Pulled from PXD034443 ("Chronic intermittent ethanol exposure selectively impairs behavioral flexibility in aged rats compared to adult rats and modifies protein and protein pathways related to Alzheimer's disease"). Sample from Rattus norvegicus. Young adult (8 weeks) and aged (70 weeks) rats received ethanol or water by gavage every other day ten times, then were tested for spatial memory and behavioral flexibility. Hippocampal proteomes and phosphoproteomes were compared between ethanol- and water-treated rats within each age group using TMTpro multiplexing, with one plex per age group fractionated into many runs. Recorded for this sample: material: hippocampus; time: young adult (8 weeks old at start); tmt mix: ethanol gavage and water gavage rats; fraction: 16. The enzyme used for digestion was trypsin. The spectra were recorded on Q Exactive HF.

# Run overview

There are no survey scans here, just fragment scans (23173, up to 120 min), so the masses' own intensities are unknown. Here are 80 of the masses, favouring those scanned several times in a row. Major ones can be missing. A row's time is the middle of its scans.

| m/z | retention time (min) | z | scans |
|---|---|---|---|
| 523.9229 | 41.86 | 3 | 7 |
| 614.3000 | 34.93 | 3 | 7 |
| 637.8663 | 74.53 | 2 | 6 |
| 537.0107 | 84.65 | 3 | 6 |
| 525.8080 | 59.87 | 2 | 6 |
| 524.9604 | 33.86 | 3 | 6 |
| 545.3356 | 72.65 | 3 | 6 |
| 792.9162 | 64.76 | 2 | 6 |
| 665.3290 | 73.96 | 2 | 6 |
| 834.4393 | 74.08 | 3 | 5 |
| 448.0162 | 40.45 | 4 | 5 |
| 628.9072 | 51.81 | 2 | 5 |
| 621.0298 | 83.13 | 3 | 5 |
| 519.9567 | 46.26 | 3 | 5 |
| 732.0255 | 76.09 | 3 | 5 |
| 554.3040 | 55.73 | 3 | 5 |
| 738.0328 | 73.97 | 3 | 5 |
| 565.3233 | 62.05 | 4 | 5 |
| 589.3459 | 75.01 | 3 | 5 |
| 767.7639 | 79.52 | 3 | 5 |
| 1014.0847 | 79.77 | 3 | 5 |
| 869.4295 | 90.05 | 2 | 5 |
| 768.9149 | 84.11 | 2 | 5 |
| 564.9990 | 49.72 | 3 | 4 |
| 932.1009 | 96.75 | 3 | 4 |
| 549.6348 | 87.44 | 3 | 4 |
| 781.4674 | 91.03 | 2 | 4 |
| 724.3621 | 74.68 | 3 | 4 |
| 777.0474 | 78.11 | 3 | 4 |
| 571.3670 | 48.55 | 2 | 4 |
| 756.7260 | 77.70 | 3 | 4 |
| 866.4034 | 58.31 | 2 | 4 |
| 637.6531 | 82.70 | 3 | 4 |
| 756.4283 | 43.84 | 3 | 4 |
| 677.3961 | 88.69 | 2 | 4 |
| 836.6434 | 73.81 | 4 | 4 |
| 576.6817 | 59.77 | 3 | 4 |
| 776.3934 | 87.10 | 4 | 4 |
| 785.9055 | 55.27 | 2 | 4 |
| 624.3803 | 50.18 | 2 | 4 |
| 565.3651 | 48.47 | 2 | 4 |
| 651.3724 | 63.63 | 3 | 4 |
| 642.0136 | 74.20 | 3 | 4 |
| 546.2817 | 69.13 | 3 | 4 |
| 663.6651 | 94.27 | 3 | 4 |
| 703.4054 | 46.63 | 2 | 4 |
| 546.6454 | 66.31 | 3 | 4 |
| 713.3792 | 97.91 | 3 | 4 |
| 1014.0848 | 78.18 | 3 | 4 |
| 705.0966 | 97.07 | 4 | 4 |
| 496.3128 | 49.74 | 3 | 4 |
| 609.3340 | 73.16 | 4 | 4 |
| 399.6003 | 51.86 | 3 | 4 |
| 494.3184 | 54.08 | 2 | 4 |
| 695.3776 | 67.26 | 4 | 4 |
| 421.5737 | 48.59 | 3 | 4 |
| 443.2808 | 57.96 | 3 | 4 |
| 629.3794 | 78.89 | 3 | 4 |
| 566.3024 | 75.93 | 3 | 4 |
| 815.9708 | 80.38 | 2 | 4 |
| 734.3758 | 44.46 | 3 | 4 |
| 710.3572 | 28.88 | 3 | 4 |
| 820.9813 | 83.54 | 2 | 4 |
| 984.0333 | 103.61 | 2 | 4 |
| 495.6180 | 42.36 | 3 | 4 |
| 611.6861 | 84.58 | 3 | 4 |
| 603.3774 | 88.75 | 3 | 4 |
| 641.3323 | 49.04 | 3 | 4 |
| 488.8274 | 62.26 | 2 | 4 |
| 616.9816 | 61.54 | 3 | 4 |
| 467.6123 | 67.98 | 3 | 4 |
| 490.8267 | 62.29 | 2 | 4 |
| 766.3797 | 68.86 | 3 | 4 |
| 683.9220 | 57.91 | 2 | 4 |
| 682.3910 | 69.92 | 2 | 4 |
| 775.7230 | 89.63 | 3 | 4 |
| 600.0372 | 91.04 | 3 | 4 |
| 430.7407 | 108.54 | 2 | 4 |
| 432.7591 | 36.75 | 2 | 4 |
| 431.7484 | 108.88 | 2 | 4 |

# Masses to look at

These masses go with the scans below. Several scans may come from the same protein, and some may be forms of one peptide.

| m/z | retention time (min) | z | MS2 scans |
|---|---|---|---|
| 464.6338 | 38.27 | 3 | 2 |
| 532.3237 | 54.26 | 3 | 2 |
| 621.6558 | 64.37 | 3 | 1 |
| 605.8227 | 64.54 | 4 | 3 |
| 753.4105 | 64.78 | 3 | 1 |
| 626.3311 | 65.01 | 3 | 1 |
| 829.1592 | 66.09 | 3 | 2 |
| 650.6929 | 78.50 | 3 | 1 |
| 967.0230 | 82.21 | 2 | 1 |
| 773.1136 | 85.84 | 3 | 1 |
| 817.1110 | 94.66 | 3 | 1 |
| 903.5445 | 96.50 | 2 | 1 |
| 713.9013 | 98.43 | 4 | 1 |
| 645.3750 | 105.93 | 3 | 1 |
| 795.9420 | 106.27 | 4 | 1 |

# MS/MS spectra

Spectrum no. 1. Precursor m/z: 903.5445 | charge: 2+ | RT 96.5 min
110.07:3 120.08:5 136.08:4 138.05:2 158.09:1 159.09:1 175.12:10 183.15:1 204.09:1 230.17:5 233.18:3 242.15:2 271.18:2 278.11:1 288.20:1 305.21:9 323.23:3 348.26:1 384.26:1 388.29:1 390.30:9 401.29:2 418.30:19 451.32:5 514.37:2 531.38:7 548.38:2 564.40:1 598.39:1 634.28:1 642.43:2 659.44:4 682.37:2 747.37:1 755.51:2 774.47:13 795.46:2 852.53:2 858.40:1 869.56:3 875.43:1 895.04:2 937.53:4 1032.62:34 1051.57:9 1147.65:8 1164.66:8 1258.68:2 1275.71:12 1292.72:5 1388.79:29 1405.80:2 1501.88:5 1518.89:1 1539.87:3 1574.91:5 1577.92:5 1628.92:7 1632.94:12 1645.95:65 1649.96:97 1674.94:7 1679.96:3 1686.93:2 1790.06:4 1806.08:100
ID: (tmtpro)-ILQDYNLQILLR
Match probability: 0.99
Fragment matches:
| m/z | ion |
|---|---|
| 136.08 | imm(Y) |
| 158.09 | y1-NH3 |
| 175.12 | y1 |
| 271.18 | y2-NH3 |
| 288.20 | y2 |
| 305.21 | cleaved tag |
| 384.26 | y3-NH3 |
| 390.30 | a1 |
| 401.29 | y3 |
| 418.30 | b1 |
| 514.37 | y4 |
| 531.38 | b2 |
| 642.43 | y5 |
| 659.44 | b3 |
| 755.51 | y6 |
| 774.47 | b4 |
| 852.53 | y7-NH3 |
| 869.56 | y7 |
| 895.04 | p-NH3^2+ |
| 937.53 | b5 |
| 1032.62 | y8 |
| 1051.57 | b6 |
| 1147.65 | y9 |
| 1164.66 | b7 |
| 1258.68 | y10-NH3 |
| 1275.71 | y10 |
| 1292.72 | b8 |
| 1388.79 | y11 |
| 1405.80 | b9 |
| 1518.89 | b10 |
| 1806.08 | p |

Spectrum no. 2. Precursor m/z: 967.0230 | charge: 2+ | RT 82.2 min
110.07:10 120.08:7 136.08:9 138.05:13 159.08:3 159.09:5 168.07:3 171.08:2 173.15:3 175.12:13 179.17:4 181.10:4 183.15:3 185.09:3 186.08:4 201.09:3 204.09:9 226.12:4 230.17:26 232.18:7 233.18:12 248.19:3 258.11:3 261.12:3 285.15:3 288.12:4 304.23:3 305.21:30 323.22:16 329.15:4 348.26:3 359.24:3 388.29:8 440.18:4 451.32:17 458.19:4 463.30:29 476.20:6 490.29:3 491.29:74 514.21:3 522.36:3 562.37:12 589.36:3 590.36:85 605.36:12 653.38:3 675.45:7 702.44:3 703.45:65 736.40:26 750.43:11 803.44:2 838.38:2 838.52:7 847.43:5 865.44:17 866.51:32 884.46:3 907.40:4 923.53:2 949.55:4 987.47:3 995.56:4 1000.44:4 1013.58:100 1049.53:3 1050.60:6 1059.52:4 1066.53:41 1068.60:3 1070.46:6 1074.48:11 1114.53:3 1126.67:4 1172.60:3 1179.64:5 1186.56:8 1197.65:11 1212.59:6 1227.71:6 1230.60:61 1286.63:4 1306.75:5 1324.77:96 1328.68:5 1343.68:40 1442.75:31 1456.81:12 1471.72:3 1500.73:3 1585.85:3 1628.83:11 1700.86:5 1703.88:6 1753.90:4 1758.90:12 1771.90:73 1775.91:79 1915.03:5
ID: (tmtpro)-WVIYTTEMN(-nh3)GK(tmtpro)
Match probability: 0.75
Fragment matches:
| m/z | ion |
|---|---|
| 136.08 | imm(Y) |
| 159.09 | imm(W) |
| 305.21 | cleaved tag |
| 451.32 | y1 |
| 463.30 | a1 |
| 491.29 | b1 |
| 562.37 | a2 |
| 590.36 | b2 |
| 605.36 | y3 |
| 675.45 | a3 |
| 703.45 | b3 |
| 736.40 | y4 |
| 838.52 | a4 |
| 847.43 | y5-H2O |
| 865.44 | y5 |
| 866.51 | b4 |
| 949.55 | b5-H2O |
| 1049.53 | y7-H2O |
| 1050.60 | b6-H2O |
| 1068.60 | b6 |
| 1179.64 | b7-H2O |
| 1197.65 | b7 |
| 1212.59 | y8-H2O |
| 1230.60 | y8 |
| 1328.68 | b8 |
| 1343.68 | y9 |
| 1442.75 | y10 |

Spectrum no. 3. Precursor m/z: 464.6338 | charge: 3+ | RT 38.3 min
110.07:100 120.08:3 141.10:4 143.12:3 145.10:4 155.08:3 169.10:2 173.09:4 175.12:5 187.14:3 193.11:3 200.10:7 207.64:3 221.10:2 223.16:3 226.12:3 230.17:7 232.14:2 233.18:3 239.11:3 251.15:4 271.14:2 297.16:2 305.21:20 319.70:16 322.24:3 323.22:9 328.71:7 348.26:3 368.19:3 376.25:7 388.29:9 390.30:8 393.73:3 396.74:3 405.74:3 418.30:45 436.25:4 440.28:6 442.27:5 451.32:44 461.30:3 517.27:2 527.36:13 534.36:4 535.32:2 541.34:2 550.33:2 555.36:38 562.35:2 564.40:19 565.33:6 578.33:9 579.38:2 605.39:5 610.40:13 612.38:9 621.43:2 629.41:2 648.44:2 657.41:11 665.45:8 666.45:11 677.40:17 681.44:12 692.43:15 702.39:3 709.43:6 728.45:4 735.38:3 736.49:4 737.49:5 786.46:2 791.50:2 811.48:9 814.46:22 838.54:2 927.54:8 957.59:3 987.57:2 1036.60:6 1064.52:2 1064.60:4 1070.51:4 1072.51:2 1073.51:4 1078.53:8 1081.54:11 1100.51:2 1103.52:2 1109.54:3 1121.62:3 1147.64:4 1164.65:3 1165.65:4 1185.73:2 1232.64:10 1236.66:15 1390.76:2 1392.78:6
ID: (tmtpro)-LHTATLK(tmtpro)
Match probability: 0.99
Fragment matches:
| m/z | ion |
|---|---|
| 110.07 | imm(H) |
| 145.10 | int TA-CO |
| 155.08 | int TA-H2O |
| 173.09 | int TA |
| 221.10 | int HT-H2O |
| 239.11 | int HT |
| 305.21 | cleaved tag |
| 319.70 | b3-H2O^2+ |
| 328.71 | b3^2+ |
| 390.30 | a1 |
| 405.74 | b5-H2O^2+ |
| 418.30 | b1 |
| 451.32 | y1 |
| 527.36 | a2 |
| 555.36 | b2 |
| 564.40 | y2 |
| 665.45 | y3 |
| 709.43 | b4-H2O |
| 736.49 | y4 |

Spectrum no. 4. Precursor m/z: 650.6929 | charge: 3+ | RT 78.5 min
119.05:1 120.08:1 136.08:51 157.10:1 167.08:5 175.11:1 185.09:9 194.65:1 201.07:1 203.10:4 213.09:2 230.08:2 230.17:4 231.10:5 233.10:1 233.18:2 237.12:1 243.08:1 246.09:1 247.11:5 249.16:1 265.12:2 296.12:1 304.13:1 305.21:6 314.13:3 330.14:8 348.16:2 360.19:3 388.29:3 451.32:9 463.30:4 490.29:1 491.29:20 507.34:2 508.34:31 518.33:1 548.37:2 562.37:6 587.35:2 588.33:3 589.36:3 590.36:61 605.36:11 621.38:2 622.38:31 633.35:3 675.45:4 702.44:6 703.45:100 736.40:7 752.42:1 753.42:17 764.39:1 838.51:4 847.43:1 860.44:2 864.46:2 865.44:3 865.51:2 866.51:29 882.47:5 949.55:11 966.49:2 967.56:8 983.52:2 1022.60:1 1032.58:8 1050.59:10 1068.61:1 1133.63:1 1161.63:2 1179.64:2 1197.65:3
ID: (tmtpro)-WVIYTTEMNGK(tmtpro)
Match probability: 0.99
Fragment matches:
| m/z | ion |
|---|---|
| 136.08 | imm(Y) |
| 175.11 | int TT-CO |
| 185.09 | int TT-H2O |
| 203.10 | int TT |
| 213.09 | int TE-H2O |
| 231.10 | int TE |
| 237.12 | int YT-CO |
| 246.09 | int MN |
| 247.11 | int YT-H2O |
| 265.12 | int YT |
| 305.21 | cleaved tag |
| 451.32 | y1 |
| 463.30 | a1 |
| 491.29 | b1 |
| 508.34 | y2 |
| 562.37 | a2 |
| 590.36 | b2 |
| 605.36 | y3-NH3 |
| 622.38 | y3 |
| 675.45 | a3 |
| 703.45 | b3 |
| 736.40 | y4-NH3 |
| 753.42 | y4 |
| 838.51 | a4 |
| 864.46 | y5-H2O |
| 865.44 | y5-NH3 |
| 866.51 | b4 |
| 882.47 | y5 |
| 949.55 | b5-H2O |
| 966.49 | y6-NH3 |
| 967.56 | b5 |
| 983.52 | y6 |
| 1050.59 | b6-H2O |
| 1068.61 | b6 |
| 1179.64 | b7-H2O |
| 1197.65 | b7 |

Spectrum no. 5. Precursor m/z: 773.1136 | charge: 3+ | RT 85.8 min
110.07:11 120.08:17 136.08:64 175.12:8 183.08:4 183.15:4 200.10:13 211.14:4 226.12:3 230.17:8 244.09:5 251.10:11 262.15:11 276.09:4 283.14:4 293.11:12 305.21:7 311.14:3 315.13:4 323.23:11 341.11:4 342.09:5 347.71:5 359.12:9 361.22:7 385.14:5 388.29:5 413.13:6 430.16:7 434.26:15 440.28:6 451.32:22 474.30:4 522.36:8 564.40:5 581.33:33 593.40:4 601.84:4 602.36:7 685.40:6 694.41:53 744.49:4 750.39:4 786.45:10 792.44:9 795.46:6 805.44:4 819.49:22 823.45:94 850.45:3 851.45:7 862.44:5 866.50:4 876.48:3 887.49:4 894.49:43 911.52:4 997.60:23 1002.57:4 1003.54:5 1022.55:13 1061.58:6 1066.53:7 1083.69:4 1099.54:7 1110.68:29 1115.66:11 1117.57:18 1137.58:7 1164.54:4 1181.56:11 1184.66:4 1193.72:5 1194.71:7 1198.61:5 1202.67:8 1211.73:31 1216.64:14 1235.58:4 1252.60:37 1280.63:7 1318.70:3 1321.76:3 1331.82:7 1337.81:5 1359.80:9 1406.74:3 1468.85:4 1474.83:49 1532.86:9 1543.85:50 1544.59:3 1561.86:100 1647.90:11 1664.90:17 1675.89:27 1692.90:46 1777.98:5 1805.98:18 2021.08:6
ID: no confident match

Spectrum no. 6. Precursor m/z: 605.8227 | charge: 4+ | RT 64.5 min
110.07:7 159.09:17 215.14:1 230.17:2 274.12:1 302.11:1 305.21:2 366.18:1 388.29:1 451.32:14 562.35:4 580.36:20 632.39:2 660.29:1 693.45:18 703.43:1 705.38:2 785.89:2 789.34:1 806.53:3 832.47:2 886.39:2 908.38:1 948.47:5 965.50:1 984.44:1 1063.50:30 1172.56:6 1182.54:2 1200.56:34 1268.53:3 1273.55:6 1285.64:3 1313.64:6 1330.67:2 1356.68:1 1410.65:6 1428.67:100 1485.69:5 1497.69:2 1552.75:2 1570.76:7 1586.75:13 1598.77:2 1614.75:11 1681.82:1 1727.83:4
ID: (tmtpro)-ERDQDDHIDWLLEK(tmtpro)
Match probability: 0.99
Fragment matches:
| m/z | ion |
|---|---|
| 110.07 | imm(H) |
| 159.09 | imm(W) |
| 274.12 | int DW-CO |
| 302.11 | int DW |
| 305.21 | cleaved tag |
| 366.18 | int DHI |
| 451.32 | y1 |
| 562.35 | y2-H2O |
| 580.36 | y2 |
| 693.45 | y3 |
| 705.38 | b3 |
| 806.53 | y4 |
| 948.47 | b5 |
| 1063.50 | b6 |
| 1172.56 | a7 |
| 1182.54 | b7-H2O |
| 1200.56 | b7 |
| 1285.64 | a8 |
| 1313.64 | b8 |
| 1410.65 | b9-H2O |
| 1428.67 | b9 |
| 1586.75 | a10 |
| 1614.75 | b10 |
| 1727.83 | b11 |

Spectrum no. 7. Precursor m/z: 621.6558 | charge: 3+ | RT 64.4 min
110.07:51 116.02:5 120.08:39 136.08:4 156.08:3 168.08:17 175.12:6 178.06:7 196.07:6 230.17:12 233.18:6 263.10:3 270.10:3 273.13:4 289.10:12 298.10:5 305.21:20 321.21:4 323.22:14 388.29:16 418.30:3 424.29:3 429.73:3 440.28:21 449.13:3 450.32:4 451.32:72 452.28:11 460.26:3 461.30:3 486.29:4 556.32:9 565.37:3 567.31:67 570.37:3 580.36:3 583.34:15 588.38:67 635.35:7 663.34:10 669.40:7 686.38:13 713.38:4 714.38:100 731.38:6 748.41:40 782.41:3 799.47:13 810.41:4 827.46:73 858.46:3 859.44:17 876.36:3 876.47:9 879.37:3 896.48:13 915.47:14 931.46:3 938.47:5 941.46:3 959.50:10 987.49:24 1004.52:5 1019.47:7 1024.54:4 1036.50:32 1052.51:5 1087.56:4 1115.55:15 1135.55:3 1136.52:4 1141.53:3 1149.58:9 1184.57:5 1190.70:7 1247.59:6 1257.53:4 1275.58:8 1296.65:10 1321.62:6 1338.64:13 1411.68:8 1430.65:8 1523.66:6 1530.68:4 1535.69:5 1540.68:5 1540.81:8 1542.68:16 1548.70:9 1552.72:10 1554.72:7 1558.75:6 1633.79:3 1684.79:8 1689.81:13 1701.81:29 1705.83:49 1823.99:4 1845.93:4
ID: (tmtpro)-FDFLC(cam)QC(cam)HK(tmtpro)
Match probability: 0.99
Fragment matches:
| m/z | ion |
|---|---|
| 110.07 | imm(H) |
| 120.08 | imm(F) |
| 263.10 | int DF |
| 270.10 | int C(cam)H-CO |
| 289.10 | int C(cam)Q |
| 298.10 | int C(cam)H |
| 305.21 | cleaved tag |
| 424.29 | a1 |
| 449.13 | int C(cam)QC(cam) |
| 451.32 | y1 |
| 452.28 | b1 |
| 567.31 | b2 |
| 570.37 | y2-H2O |
| 588.38 | y2 |
| 686.38 | a3 |
| 714.38 | b3 |
| 731.38 | y3-NH3 |
| 748.41 | y3 |
| 799.47 | a4 |
| 827.46 | b4 |
| 858.46 | y4-H2O |
| 859.44 | y4-NH3 |
| 876.47 | y4 |
| 959.50 | a5 |
| 987.49 | b5 |
| 1019.47 | y5-NH3 |
| 1036.50 | y5 |
| 1087.56 | a6 |
| 1115.55 | b6 |
| 1149.58 | y6 |
| 1247.59 | a7 |
| 1275.58 | b7 |
| 1296.65 | y7 |
| 1411.68 | y8 |

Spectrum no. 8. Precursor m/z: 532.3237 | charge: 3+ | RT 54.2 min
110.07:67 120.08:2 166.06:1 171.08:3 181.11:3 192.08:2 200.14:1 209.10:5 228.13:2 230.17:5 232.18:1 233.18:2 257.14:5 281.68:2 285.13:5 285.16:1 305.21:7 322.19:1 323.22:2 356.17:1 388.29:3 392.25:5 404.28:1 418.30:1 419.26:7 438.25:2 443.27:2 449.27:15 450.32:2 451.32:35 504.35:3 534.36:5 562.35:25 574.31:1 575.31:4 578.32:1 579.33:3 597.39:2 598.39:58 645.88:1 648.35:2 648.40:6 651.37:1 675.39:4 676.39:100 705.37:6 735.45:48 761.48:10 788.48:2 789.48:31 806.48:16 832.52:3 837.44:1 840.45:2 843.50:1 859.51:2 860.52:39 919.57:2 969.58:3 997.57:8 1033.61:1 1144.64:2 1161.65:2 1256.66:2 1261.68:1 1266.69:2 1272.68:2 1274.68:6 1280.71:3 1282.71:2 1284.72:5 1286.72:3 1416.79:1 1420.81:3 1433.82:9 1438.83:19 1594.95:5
ID: (tmtpro)-SGLNIAHFK(tmtpro)
Match probability: 0.99
Fragment matches:
| m/z | ion |
|---|---|
| 110.07 | imm(H) |
| 120.08 | imm(F) |
| 181.11 | int AH-CO |
| 200.14 | int LN-CO |
| 209.10 | int AH |
| 228.13 | int LN |
| 257.14 | int HF-CO |
| 285.13 | int HF |
| 285.16 | int GLN |
| 305.21 | cleaved tag |
| 322.19 | int IAH |
| 356.17 | int AHF |
| 392.25 | b1 |
| 449.27 | b2 |
| 451.32 | y1 |
| 534.36 | a3 |
| 562.35 | b3 |
| 598.39 | y2 |
| 648.40 | a4 |
| 676.39 | b4 |
| 735.45 | y3 |
| 761.48 | a5 |
| 789.48 | b5 |
| 806.48 | y4 |
| 832.52 | a6 |
| 860.52 | b6 |
| 919.57 | y5 |
| 969.58 | a7 |
| 997.57 | b7 |
| 1033.61 | y6 |
| 1144.64 | b8 |
| 1594.95 | p |

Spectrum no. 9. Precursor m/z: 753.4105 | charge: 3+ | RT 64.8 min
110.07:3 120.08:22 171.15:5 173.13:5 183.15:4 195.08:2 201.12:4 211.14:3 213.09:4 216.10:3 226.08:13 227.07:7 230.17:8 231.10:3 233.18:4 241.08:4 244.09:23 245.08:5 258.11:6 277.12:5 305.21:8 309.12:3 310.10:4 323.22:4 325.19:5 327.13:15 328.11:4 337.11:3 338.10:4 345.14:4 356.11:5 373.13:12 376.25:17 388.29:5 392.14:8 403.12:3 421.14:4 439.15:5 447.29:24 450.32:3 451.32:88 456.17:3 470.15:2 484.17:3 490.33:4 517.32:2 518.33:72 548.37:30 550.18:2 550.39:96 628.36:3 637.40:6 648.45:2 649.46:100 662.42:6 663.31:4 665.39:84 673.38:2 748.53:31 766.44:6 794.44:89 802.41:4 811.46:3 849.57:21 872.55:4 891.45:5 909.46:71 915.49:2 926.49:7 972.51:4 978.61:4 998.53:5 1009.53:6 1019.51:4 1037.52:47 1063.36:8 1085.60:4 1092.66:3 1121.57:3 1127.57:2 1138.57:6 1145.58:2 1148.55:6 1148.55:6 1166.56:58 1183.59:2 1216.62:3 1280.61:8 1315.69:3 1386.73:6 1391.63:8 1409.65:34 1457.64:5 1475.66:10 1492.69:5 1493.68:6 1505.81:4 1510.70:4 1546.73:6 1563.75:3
ID: (tmtpro)-AAAFEDQENETVVVK(tmtpro)
Match probability: 0.99
Fragment matches:
| m/z | ion |
|---|---|
| 120.08 | imm(F) |
| 173.13 | int TV-CO |
| 201.12 | int TV |
| 213.09 | int ET-H2O |
| 216.10 | int DQ-CO |
| 227.07 | int ED-H2O |
| 231.10 | int ET |
| 244.09 | int DQ |
| 245.08 | int ED |
| 258.11 | int QE |
| 277.12 | int FE |
| 305.21 | cleaved tag |
| 327.13 | int NET-H2O |
| 345.14 | int NET |
| 373.13 | int EDQ |
| 376.25 | b1 |
| 392.14 | int FED |
| 447.29 | b2 |
| 451.32 | y1 |
| 490.33 | a3 |
| 518.33 | b3 |
| 550.39 | y2 |
| 637.40 | a4 |
| 649.46 | y3 |
| 665.39 | b4 |
| 748.53 | y4 |
| 766.44 | a5 |
| 794.44 | b5 |
| 849.57 | y5 |
| 891.45 | b6-H2O |
| 909.46 | b6 |
| 978.61 | y6 |
| 1009.53 | a7 |
| 1019.51 | b7-H2O |
| 1037.52 | b7 |
| 1092.66 | y7 |
| 1138.57 | a8 |
| 1148.55 | b8-H2O |
| 1166.56 | b8 |
| 1280.61 | b9 |
| 1391.63 | b10-H2O |
| 1409.65 | b10 |
| 1492.69 | b11-H2O |
| 1493.68 | b11-NH3 |
| 1510.70 | b11 |

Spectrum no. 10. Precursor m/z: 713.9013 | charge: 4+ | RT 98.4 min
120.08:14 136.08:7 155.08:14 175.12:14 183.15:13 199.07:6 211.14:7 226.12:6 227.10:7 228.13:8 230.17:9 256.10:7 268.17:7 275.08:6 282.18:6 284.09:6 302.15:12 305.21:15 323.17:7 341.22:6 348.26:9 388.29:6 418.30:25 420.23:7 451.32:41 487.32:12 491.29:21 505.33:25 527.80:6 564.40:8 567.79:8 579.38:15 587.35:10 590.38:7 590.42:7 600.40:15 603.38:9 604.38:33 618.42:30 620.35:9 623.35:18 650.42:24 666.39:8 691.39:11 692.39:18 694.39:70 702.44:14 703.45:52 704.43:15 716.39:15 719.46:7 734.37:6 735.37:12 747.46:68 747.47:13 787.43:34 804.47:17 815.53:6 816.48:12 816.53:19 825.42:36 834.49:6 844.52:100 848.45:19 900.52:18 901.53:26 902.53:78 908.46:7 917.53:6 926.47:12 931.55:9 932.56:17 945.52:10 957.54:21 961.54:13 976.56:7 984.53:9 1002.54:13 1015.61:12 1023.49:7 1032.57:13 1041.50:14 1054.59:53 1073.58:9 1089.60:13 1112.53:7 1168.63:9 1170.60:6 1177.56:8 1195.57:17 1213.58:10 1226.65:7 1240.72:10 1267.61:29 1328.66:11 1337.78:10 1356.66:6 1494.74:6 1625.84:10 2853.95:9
ID: (tmtpro)-GFGGAMTDATALNILALSPPAQK(tmtpro)
Match probability: 0.99
Fragment matches:
| m/z | ion |
|---|---|
| 120.08 | imm(F) |
| 305.21 | cleaved tag |
| 341.22 | int LNI |
| 451.32 | y1 |
| 491.29 | b2-H2O |
| 579.38 | y2 |
| 623.35 | b4 |
| 650.42 | y3 |
| 666.39 | a5 |
| 694.39 | b5 |
| 747.47 | y4 |
| 825.42 | b6 |
| 844.52 | y5 |
| 908.46 | b7-H2O |
| 926.47 | b7 |
| 931.55 | y6 |
| 1023.49 | b8-H2O |
| 1041.50 | b8 |
| 1112.53 | b9 |
| 1195.57 | b10-H2O |
| 1213.58 | b10 |

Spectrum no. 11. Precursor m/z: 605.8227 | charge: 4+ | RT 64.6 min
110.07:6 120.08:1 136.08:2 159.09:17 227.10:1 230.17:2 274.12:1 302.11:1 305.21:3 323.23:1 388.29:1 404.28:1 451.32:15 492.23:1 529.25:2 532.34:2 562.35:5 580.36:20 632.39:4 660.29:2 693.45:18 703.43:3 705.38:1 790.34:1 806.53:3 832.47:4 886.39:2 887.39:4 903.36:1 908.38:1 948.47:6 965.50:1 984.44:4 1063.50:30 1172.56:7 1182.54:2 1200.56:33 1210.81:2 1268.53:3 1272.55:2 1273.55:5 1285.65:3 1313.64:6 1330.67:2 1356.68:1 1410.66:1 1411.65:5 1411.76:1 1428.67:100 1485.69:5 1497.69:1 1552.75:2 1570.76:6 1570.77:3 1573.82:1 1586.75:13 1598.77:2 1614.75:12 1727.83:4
Same precursor as scan 6 and at about the same time. Recurring here: scan 6's b8, b9, b10, b11, y1, y2, y3 and y4.
ID: (tmtpro)-ERDQDDHIDWLLEK(tmtpro)
Match probability: 0.99
Fragment matches:
| m/z | ion |
|---|---|
| 110.07 | imm(H) |
| 159.09 | imm(W) |
| 274.12 | int DW-CO |
| 302.11 | int DW |
| 305.21 | cleaved tag |
| 451.32 | y1 |
| 562.35 | y2-H2O |
| 580.36 | y2 |
| 693.45 | y3 |
| 705.38 | b3 |
| 806.53 | y4 |
| 948.47 | b5 |
| 1063.50 | b6 |
| 1172.56 | a7 |
| 1182.54 | b7-H2O |
| 1200.56 | b7 |
| 1285.65 | a8 |
| 1313.64 | b8 |
| 1410.66 | b9-H2O |
| 1411.65 | b9-NH3 |
| 1428.67 | b9 |
| 1586.75 | a10 |
| 1614.75 | b10 |
| 1727.83 | b11 |

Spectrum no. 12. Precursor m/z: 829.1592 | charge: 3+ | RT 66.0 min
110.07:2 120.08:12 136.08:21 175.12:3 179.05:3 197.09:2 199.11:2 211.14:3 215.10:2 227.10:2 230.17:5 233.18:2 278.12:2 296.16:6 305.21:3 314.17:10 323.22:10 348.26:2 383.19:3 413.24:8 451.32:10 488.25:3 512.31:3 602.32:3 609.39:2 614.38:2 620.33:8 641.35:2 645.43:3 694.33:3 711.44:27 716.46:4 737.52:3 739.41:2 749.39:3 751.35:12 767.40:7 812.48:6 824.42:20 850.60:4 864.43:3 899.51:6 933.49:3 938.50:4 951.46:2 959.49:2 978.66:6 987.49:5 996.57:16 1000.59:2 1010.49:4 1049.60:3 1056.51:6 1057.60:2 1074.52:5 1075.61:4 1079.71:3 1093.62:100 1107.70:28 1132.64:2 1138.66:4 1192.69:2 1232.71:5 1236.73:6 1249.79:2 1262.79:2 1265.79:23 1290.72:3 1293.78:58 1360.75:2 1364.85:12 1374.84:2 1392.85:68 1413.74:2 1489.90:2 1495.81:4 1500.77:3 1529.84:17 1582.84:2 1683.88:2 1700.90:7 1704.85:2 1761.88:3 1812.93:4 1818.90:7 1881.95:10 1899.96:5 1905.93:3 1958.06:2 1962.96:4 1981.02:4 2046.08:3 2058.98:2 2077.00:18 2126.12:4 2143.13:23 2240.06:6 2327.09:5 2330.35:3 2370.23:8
ID: (tmtpro)-K(tmtpro)IQEWVPPSTPYK(tmtpro)
Match probability: 0.99
Fragment matches:
| m/z | ion |
|---|---|
| 136.08 | imm(Y) |
| 199.11 | int TP |
| 305.21 | cleaved tag |
| 383.19 | int PPST |
| 451.32 | y1 |
| 614.38 | y2 |
| 711.44 | y3 |
| 737.52 | b1 |
| 812.48 | y4 |
| 850.60 | b2 |
| 899.51 | y5 |
| 978.66 | b3 |
| 996.57 | y6 |
| 1075.61 | y7-H2O |
| 1079.71 | a4 |
| 1093.62 | y7 |
| 1107.70 | b4 |
| 1192.69 | y8 |
| 1265.79 | a5 |
| 1293.78 | b5 |
| 1360.75 | y9-H2O |
| 1364.85 | a6 |
| 1374.84 | b6-H2O |
| 1392.85 | b6 |
| 1489.90 | b7 |

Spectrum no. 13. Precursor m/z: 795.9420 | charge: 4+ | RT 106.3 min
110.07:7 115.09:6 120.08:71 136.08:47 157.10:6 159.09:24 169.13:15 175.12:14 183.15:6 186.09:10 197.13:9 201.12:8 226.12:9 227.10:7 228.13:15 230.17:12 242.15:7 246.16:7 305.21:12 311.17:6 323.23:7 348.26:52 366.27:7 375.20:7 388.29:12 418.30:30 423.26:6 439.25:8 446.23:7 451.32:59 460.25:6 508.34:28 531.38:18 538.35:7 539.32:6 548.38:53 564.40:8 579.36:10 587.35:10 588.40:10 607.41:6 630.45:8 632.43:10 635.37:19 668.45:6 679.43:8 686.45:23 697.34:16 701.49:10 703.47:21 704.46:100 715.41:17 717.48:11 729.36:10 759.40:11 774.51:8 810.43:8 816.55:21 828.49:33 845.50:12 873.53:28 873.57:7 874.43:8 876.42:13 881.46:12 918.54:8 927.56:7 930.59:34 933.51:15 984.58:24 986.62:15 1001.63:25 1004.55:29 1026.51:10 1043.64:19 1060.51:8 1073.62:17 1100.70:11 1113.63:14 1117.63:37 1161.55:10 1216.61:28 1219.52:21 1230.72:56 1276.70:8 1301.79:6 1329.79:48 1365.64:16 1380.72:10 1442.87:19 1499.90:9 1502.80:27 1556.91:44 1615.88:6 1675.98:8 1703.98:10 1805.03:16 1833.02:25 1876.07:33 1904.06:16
ID: (tmtpro)-TYNIHALLVIGGFEAYEGVLQLVEAR via the M+1 peak
Match probability: 0.99
Fragment matches:
| m/z | ion |
|---|---|
| 110.07 | imm(H) |
| 120.08 | imm(F) |
| 136.08 | imm(Y) |
| 175.12 | y1 |
| 228.13 | int IGG |
| 246.16 | y2 |
| 305.21 | cleaved tag |
| 375.20 | y3 |
| 587.35 | y5 |
| 715.41 | y6 |
| 828.49 | y7 |
| 927.56 | y8 |
| 933.51 | b5 |
| 984.58 | y9 |
| 1004.55 | b6 |
| 1113.63 | y10 |
| 1117.63 | b7 |
| 1230.72 | b8 |
| 1276.70 | y11 |
| 1301.79 | a9 |
| 1329.79 | b9 |
| 1442.87 | b10 |
| 1499.90 | b11 |
| 1556.91 | b12 |
| 1675.98 | a13 |
| 1703.98 | b13 |
| 1805.03 | a14 |
| 1833.02 | b14 |
| 1876.07 | a15 |
| 1904.06 | b15 |

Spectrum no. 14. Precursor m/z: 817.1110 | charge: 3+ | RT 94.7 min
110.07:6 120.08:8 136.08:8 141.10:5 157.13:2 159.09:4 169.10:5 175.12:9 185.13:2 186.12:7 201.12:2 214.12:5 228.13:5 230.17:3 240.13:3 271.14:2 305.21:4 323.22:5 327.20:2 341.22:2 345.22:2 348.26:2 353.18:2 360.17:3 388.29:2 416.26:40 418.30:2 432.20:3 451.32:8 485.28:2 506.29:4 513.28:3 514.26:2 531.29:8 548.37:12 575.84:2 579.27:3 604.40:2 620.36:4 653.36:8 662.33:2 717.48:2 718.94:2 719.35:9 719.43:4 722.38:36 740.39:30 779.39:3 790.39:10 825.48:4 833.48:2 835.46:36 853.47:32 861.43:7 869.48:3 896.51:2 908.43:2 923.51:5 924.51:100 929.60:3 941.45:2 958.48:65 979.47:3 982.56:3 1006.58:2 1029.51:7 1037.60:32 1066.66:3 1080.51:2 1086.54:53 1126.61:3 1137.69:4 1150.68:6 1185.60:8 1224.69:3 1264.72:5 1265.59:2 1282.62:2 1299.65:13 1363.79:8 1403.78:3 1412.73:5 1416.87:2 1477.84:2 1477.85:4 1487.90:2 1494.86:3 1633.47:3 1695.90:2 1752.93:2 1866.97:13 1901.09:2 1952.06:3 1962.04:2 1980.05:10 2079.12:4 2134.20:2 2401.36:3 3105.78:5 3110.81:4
ID: (tmtpro)-SNFSLAILNVGAPAAGMN(deam)AAVR
Match probability: 0.99
Fragment matches:
| m/z | ion |
|---|---|
| 120.08 | imm(F) |
| 141.10 | int AP-CO |
| 157.13 | int LA-CO |
| 169.10 | int AP |
| 175.12 | y1 |
| 185.13 | int LA |
| 186.12 | int NV-CO |
| 201.12 | int SL |
| 214.12 | int NV |
| 228.13 | int LN |
| 240.13 | int APA |
| 271.14 | int NVG |
| 305.21 | cleaved tag |
| 341.22 | int ILN |
| 345.22 | y3 |
| 416.26 | y4 |
| 506.29 | b2 |
| 514.26 | y5-NH3 |
| 531.29 | y5 |
| 653.36 | b3 |
| 662.33 | y6 |
| 719.35 | y7 |
| 722.38 | b4-H2O |
| 740.39 | b4 |
| 790.39 | y8 |
| 825.48 | a5 |
| 835.46 | b5-H2O |
| 853.47 | b5 |
| 861.43 | y9 |
| 896.51 | a6 |
| 924.51 | b6 |
| 941.45 | y10-NH3 |
| 958.48 | y10 |
| 1029.51 | y11 |
| 1037.60 | b7 |
| 1086.54 | y12 |
| 1150.68 | b8 |
| 1185.60 | y13 |
| 1264.72 | b9 |
| 1282.62 | y14-NH3 |
| 1299.65 | y14 |
| 1363.79 | b10 |
| 1403.78 | b11-NH3 |
| 1412.73 | y15 |

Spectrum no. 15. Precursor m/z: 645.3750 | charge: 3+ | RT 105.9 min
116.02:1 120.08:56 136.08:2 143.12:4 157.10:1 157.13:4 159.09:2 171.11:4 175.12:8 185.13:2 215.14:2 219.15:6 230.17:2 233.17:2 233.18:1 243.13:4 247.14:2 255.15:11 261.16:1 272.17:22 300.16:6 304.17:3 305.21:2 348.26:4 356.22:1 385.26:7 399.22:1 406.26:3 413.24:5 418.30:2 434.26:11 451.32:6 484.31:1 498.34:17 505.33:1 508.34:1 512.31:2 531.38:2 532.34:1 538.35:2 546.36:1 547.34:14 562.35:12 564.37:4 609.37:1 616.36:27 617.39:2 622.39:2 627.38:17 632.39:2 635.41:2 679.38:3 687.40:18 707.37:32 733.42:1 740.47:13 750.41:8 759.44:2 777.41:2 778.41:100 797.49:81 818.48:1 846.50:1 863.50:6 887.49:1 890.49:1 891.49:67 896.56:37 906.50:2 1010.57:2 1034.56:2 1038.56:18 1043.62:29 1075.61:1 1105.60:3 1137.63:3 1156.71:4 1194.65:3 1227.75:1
ID: (tmtpro)-ELC(cam)ALFVGLELIPR
Match probability: 0.99
Fragment matches:
| m/z | ion |
|---|---|
| 120.08 | imm(F) |
| 143.12 | int GL-CO |
| 157.10 | int VG |
| 157.13 | int AL-CO |
| 171.11 | int GL |
| 175.12 | y1 |
| 185.13 | int AL |
| 215.14 | int LE-CO |
| 219.15 | int FV-CO |
| 233.17 | int LF-CO |
| 243.13 | int LE |
| 247.14 | int FV |
| 255.15 | y2-NH3 |
| 261.16 | int LF |
| 272.17 | y2 |
| 300.16 | int GLE |
| 304.17 | int FVG |
| 305.21 | cleaved tag |
| 356.22 | int LEL |
| 385.26 | y3 |
| 399.22 | int VGLE |
| 406.26 | a1 |
| 413.24 | int GLEL |
| 434.26 | b1 |
| 498.34 | y4 |
| 547.34 | b2 |
| 609.37 | y5-H2O |
| 627.38 | y5 |
| 679.38 | a3 |
| 707.37 | b3 |
| 740.47 | y6 |
| 750.41 | a4 |
| 778.41 | b4 |
| 797.49 | y7 |
| 863.50 | a5 |
| 891.49 | b5 |
| 896.56 | y8 |
| 1010.57 | a6 |
| 1038.56 | b6 |
| 1043.62 | y9 |
| 1137.63 | b7 |
| 1156.71 | y10 |
| 1194.65 | b8 |
| 1227.75 | y11 |

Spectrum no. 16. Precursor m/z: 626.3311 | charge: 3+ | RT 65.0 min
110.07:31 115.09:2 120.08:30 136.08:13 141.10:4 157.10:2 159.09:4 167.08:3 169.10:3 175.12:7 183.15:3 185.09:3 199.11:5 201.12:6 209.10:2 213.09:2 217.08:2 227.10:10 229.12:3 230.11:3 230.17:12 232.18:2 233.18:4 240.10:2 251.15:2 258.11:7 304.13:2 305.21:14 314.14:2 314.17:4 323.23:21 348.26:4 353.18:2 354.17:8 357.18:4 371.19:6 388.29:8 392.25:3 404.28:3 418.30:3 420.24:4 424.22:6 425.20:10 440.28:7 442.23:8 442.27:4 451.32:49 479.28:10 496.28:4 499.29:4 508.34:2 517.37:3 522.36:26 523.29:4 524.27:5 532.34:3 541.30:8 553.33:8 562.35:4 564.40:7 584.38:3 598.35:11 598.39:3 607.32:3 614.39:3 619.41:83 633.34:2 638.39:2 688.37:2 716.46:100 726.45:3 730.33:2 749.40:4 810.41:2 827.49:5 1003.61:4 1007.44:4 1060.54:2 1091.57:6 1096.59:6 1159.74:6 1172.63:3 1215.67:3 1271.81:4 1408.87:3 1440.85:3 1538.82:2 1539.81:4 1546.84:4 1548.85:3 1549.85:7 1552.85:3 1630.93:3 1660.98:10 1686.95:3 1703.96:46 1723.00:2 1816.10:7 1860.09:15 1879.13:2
ID: QELAVFC(cam)SPEPPAK(tmtpro)
Match probability: 0.99
Fragment matches:
| m/z | ion |
|---|---|
| 120.08 | imm(F) |
| 141.10 | int PA-CO |
| 157.10 | int SP-CO |
| 167.08 | int SP-H2O |
| 169.10 | int PA |
| 185.09 | int SP |
| 199.11 | int PE-CO |
| 227.10 | int PE |
| 230.11 | a2 |
| 240.10 | b2-H2O |
| 258.11 | b2 |
| 305.21 | cleaved tag |
| 314.14 | int SPE |
| 353.18 | b3-H2O |
| 354.17 | b3-NH3 |
| 371.19 | b3 |
| 424.22 | b4-H2O |
| 425.20 | b4-NH3 |
| 442.23 | b4 |
| 451.32 | y1 |
| 522.36 | y2 |
| 523.29 | b5-H2O |
| 524.27 | b5-NH3 |
| 541.30 | b5 |
| 619.41 | y3 |
| 688.37 | b6 |
| 716.46 | y4 |
| 827.49 | y5-H2O |

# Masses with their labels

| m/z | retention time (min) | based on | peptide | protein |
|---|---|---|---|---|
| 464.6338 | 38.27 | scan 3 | (tmtpro)-LHTATLK(tmtpro) | Stard7 |
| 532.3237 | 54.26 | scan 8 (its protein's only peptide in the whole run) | (tmtpro)-SGLNIAHFK(tmtpro) | Cyp51a1 (rests on one peptide) |
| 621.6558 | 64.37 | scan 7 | (tmtpro)-FDFLC(cam)QC(cam)HK(tmtpro) | Ola1 |
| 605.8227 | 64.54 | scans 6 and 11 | (tmtpro)-ERDQDDHIDWLLEK(tmtpro) | Vps41 |
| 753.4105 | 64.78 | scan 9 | (tmtpro)-AAAFEDQENETVVVK(tmtpro) | Tln1 |
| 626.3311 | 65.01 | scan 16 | QELAVFC(cam)SPEPPAK(tmtpro) | Tln1 |
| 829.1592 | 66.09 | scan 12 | (tmtpro)-K(tmtpro)IQEWVPPSTPYK(tmtpro) | Ndufa12 |
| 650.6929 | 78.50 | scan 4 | (tmtpro)-WVIYTTEMNGK(tmtpro) | Ndufa12 |
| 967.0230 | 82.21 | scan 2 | (tmtpro)-WVIYTTEMN(-nh3)GK(tmtpro) (uncertain) | Ndufa12, if the peptide is right |
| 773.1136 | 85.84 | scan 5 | unlabelled | - |
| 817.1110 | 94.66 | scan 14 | (tmtpro)-SNFSLAILNVGAPAAGMN(deam)AAVR | Pfkl |
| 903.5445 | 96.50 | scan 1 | (tmtpro)-ILQDYNLQILLR | Vps41 |
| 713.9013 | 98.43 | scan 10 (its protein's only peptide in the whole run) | (tmtpro)-GFGGAMTDATALNILALSPPAQK(tmtpro) | Gba1 (rests on one peptide) |
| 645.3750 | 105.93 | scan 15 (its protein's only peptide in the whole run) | (tmtpro)-ELC(cam)ALFVGLELIPR | Thnsl2 (rests on one peptide) |
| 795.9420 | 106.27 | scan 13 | (tmtpro)-TYNIHALLVIGGFEAYEGVLQLVEAR via the M+1 peak | Pfkl |

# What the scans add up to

- Scans 1, 6 and 11: 2 peptides of Vacuolar protein sorting-associated protein 41 homolog (Vps41, A0A8I5ZWM9). These scans cover residues 375-388 and 762-773 of its 870 residues.
- Scans 4 and 12: 2 peptides of NADH dehydrogenase [ubiquinone] 1 alpha subcomplex subunit 12 (Ndufa12, F1LXA0). These scans cover residues 65-75 and 137-149 of its 149 residues. Scan 2 may belong here too.
- Scans 9 and 16: 2 peptides of Talin 1 (Tln1, G3V852). These scans cover residues 2204-2217 and 2526-2540 of its 2590 residues.
- Scans 13 and 14: 2 peptides of ATP-dependent 6-phosphofructokinase, liver type (Pfkl, P30835). These scans cover residues 398-419 and 486-511 of its 780 residues.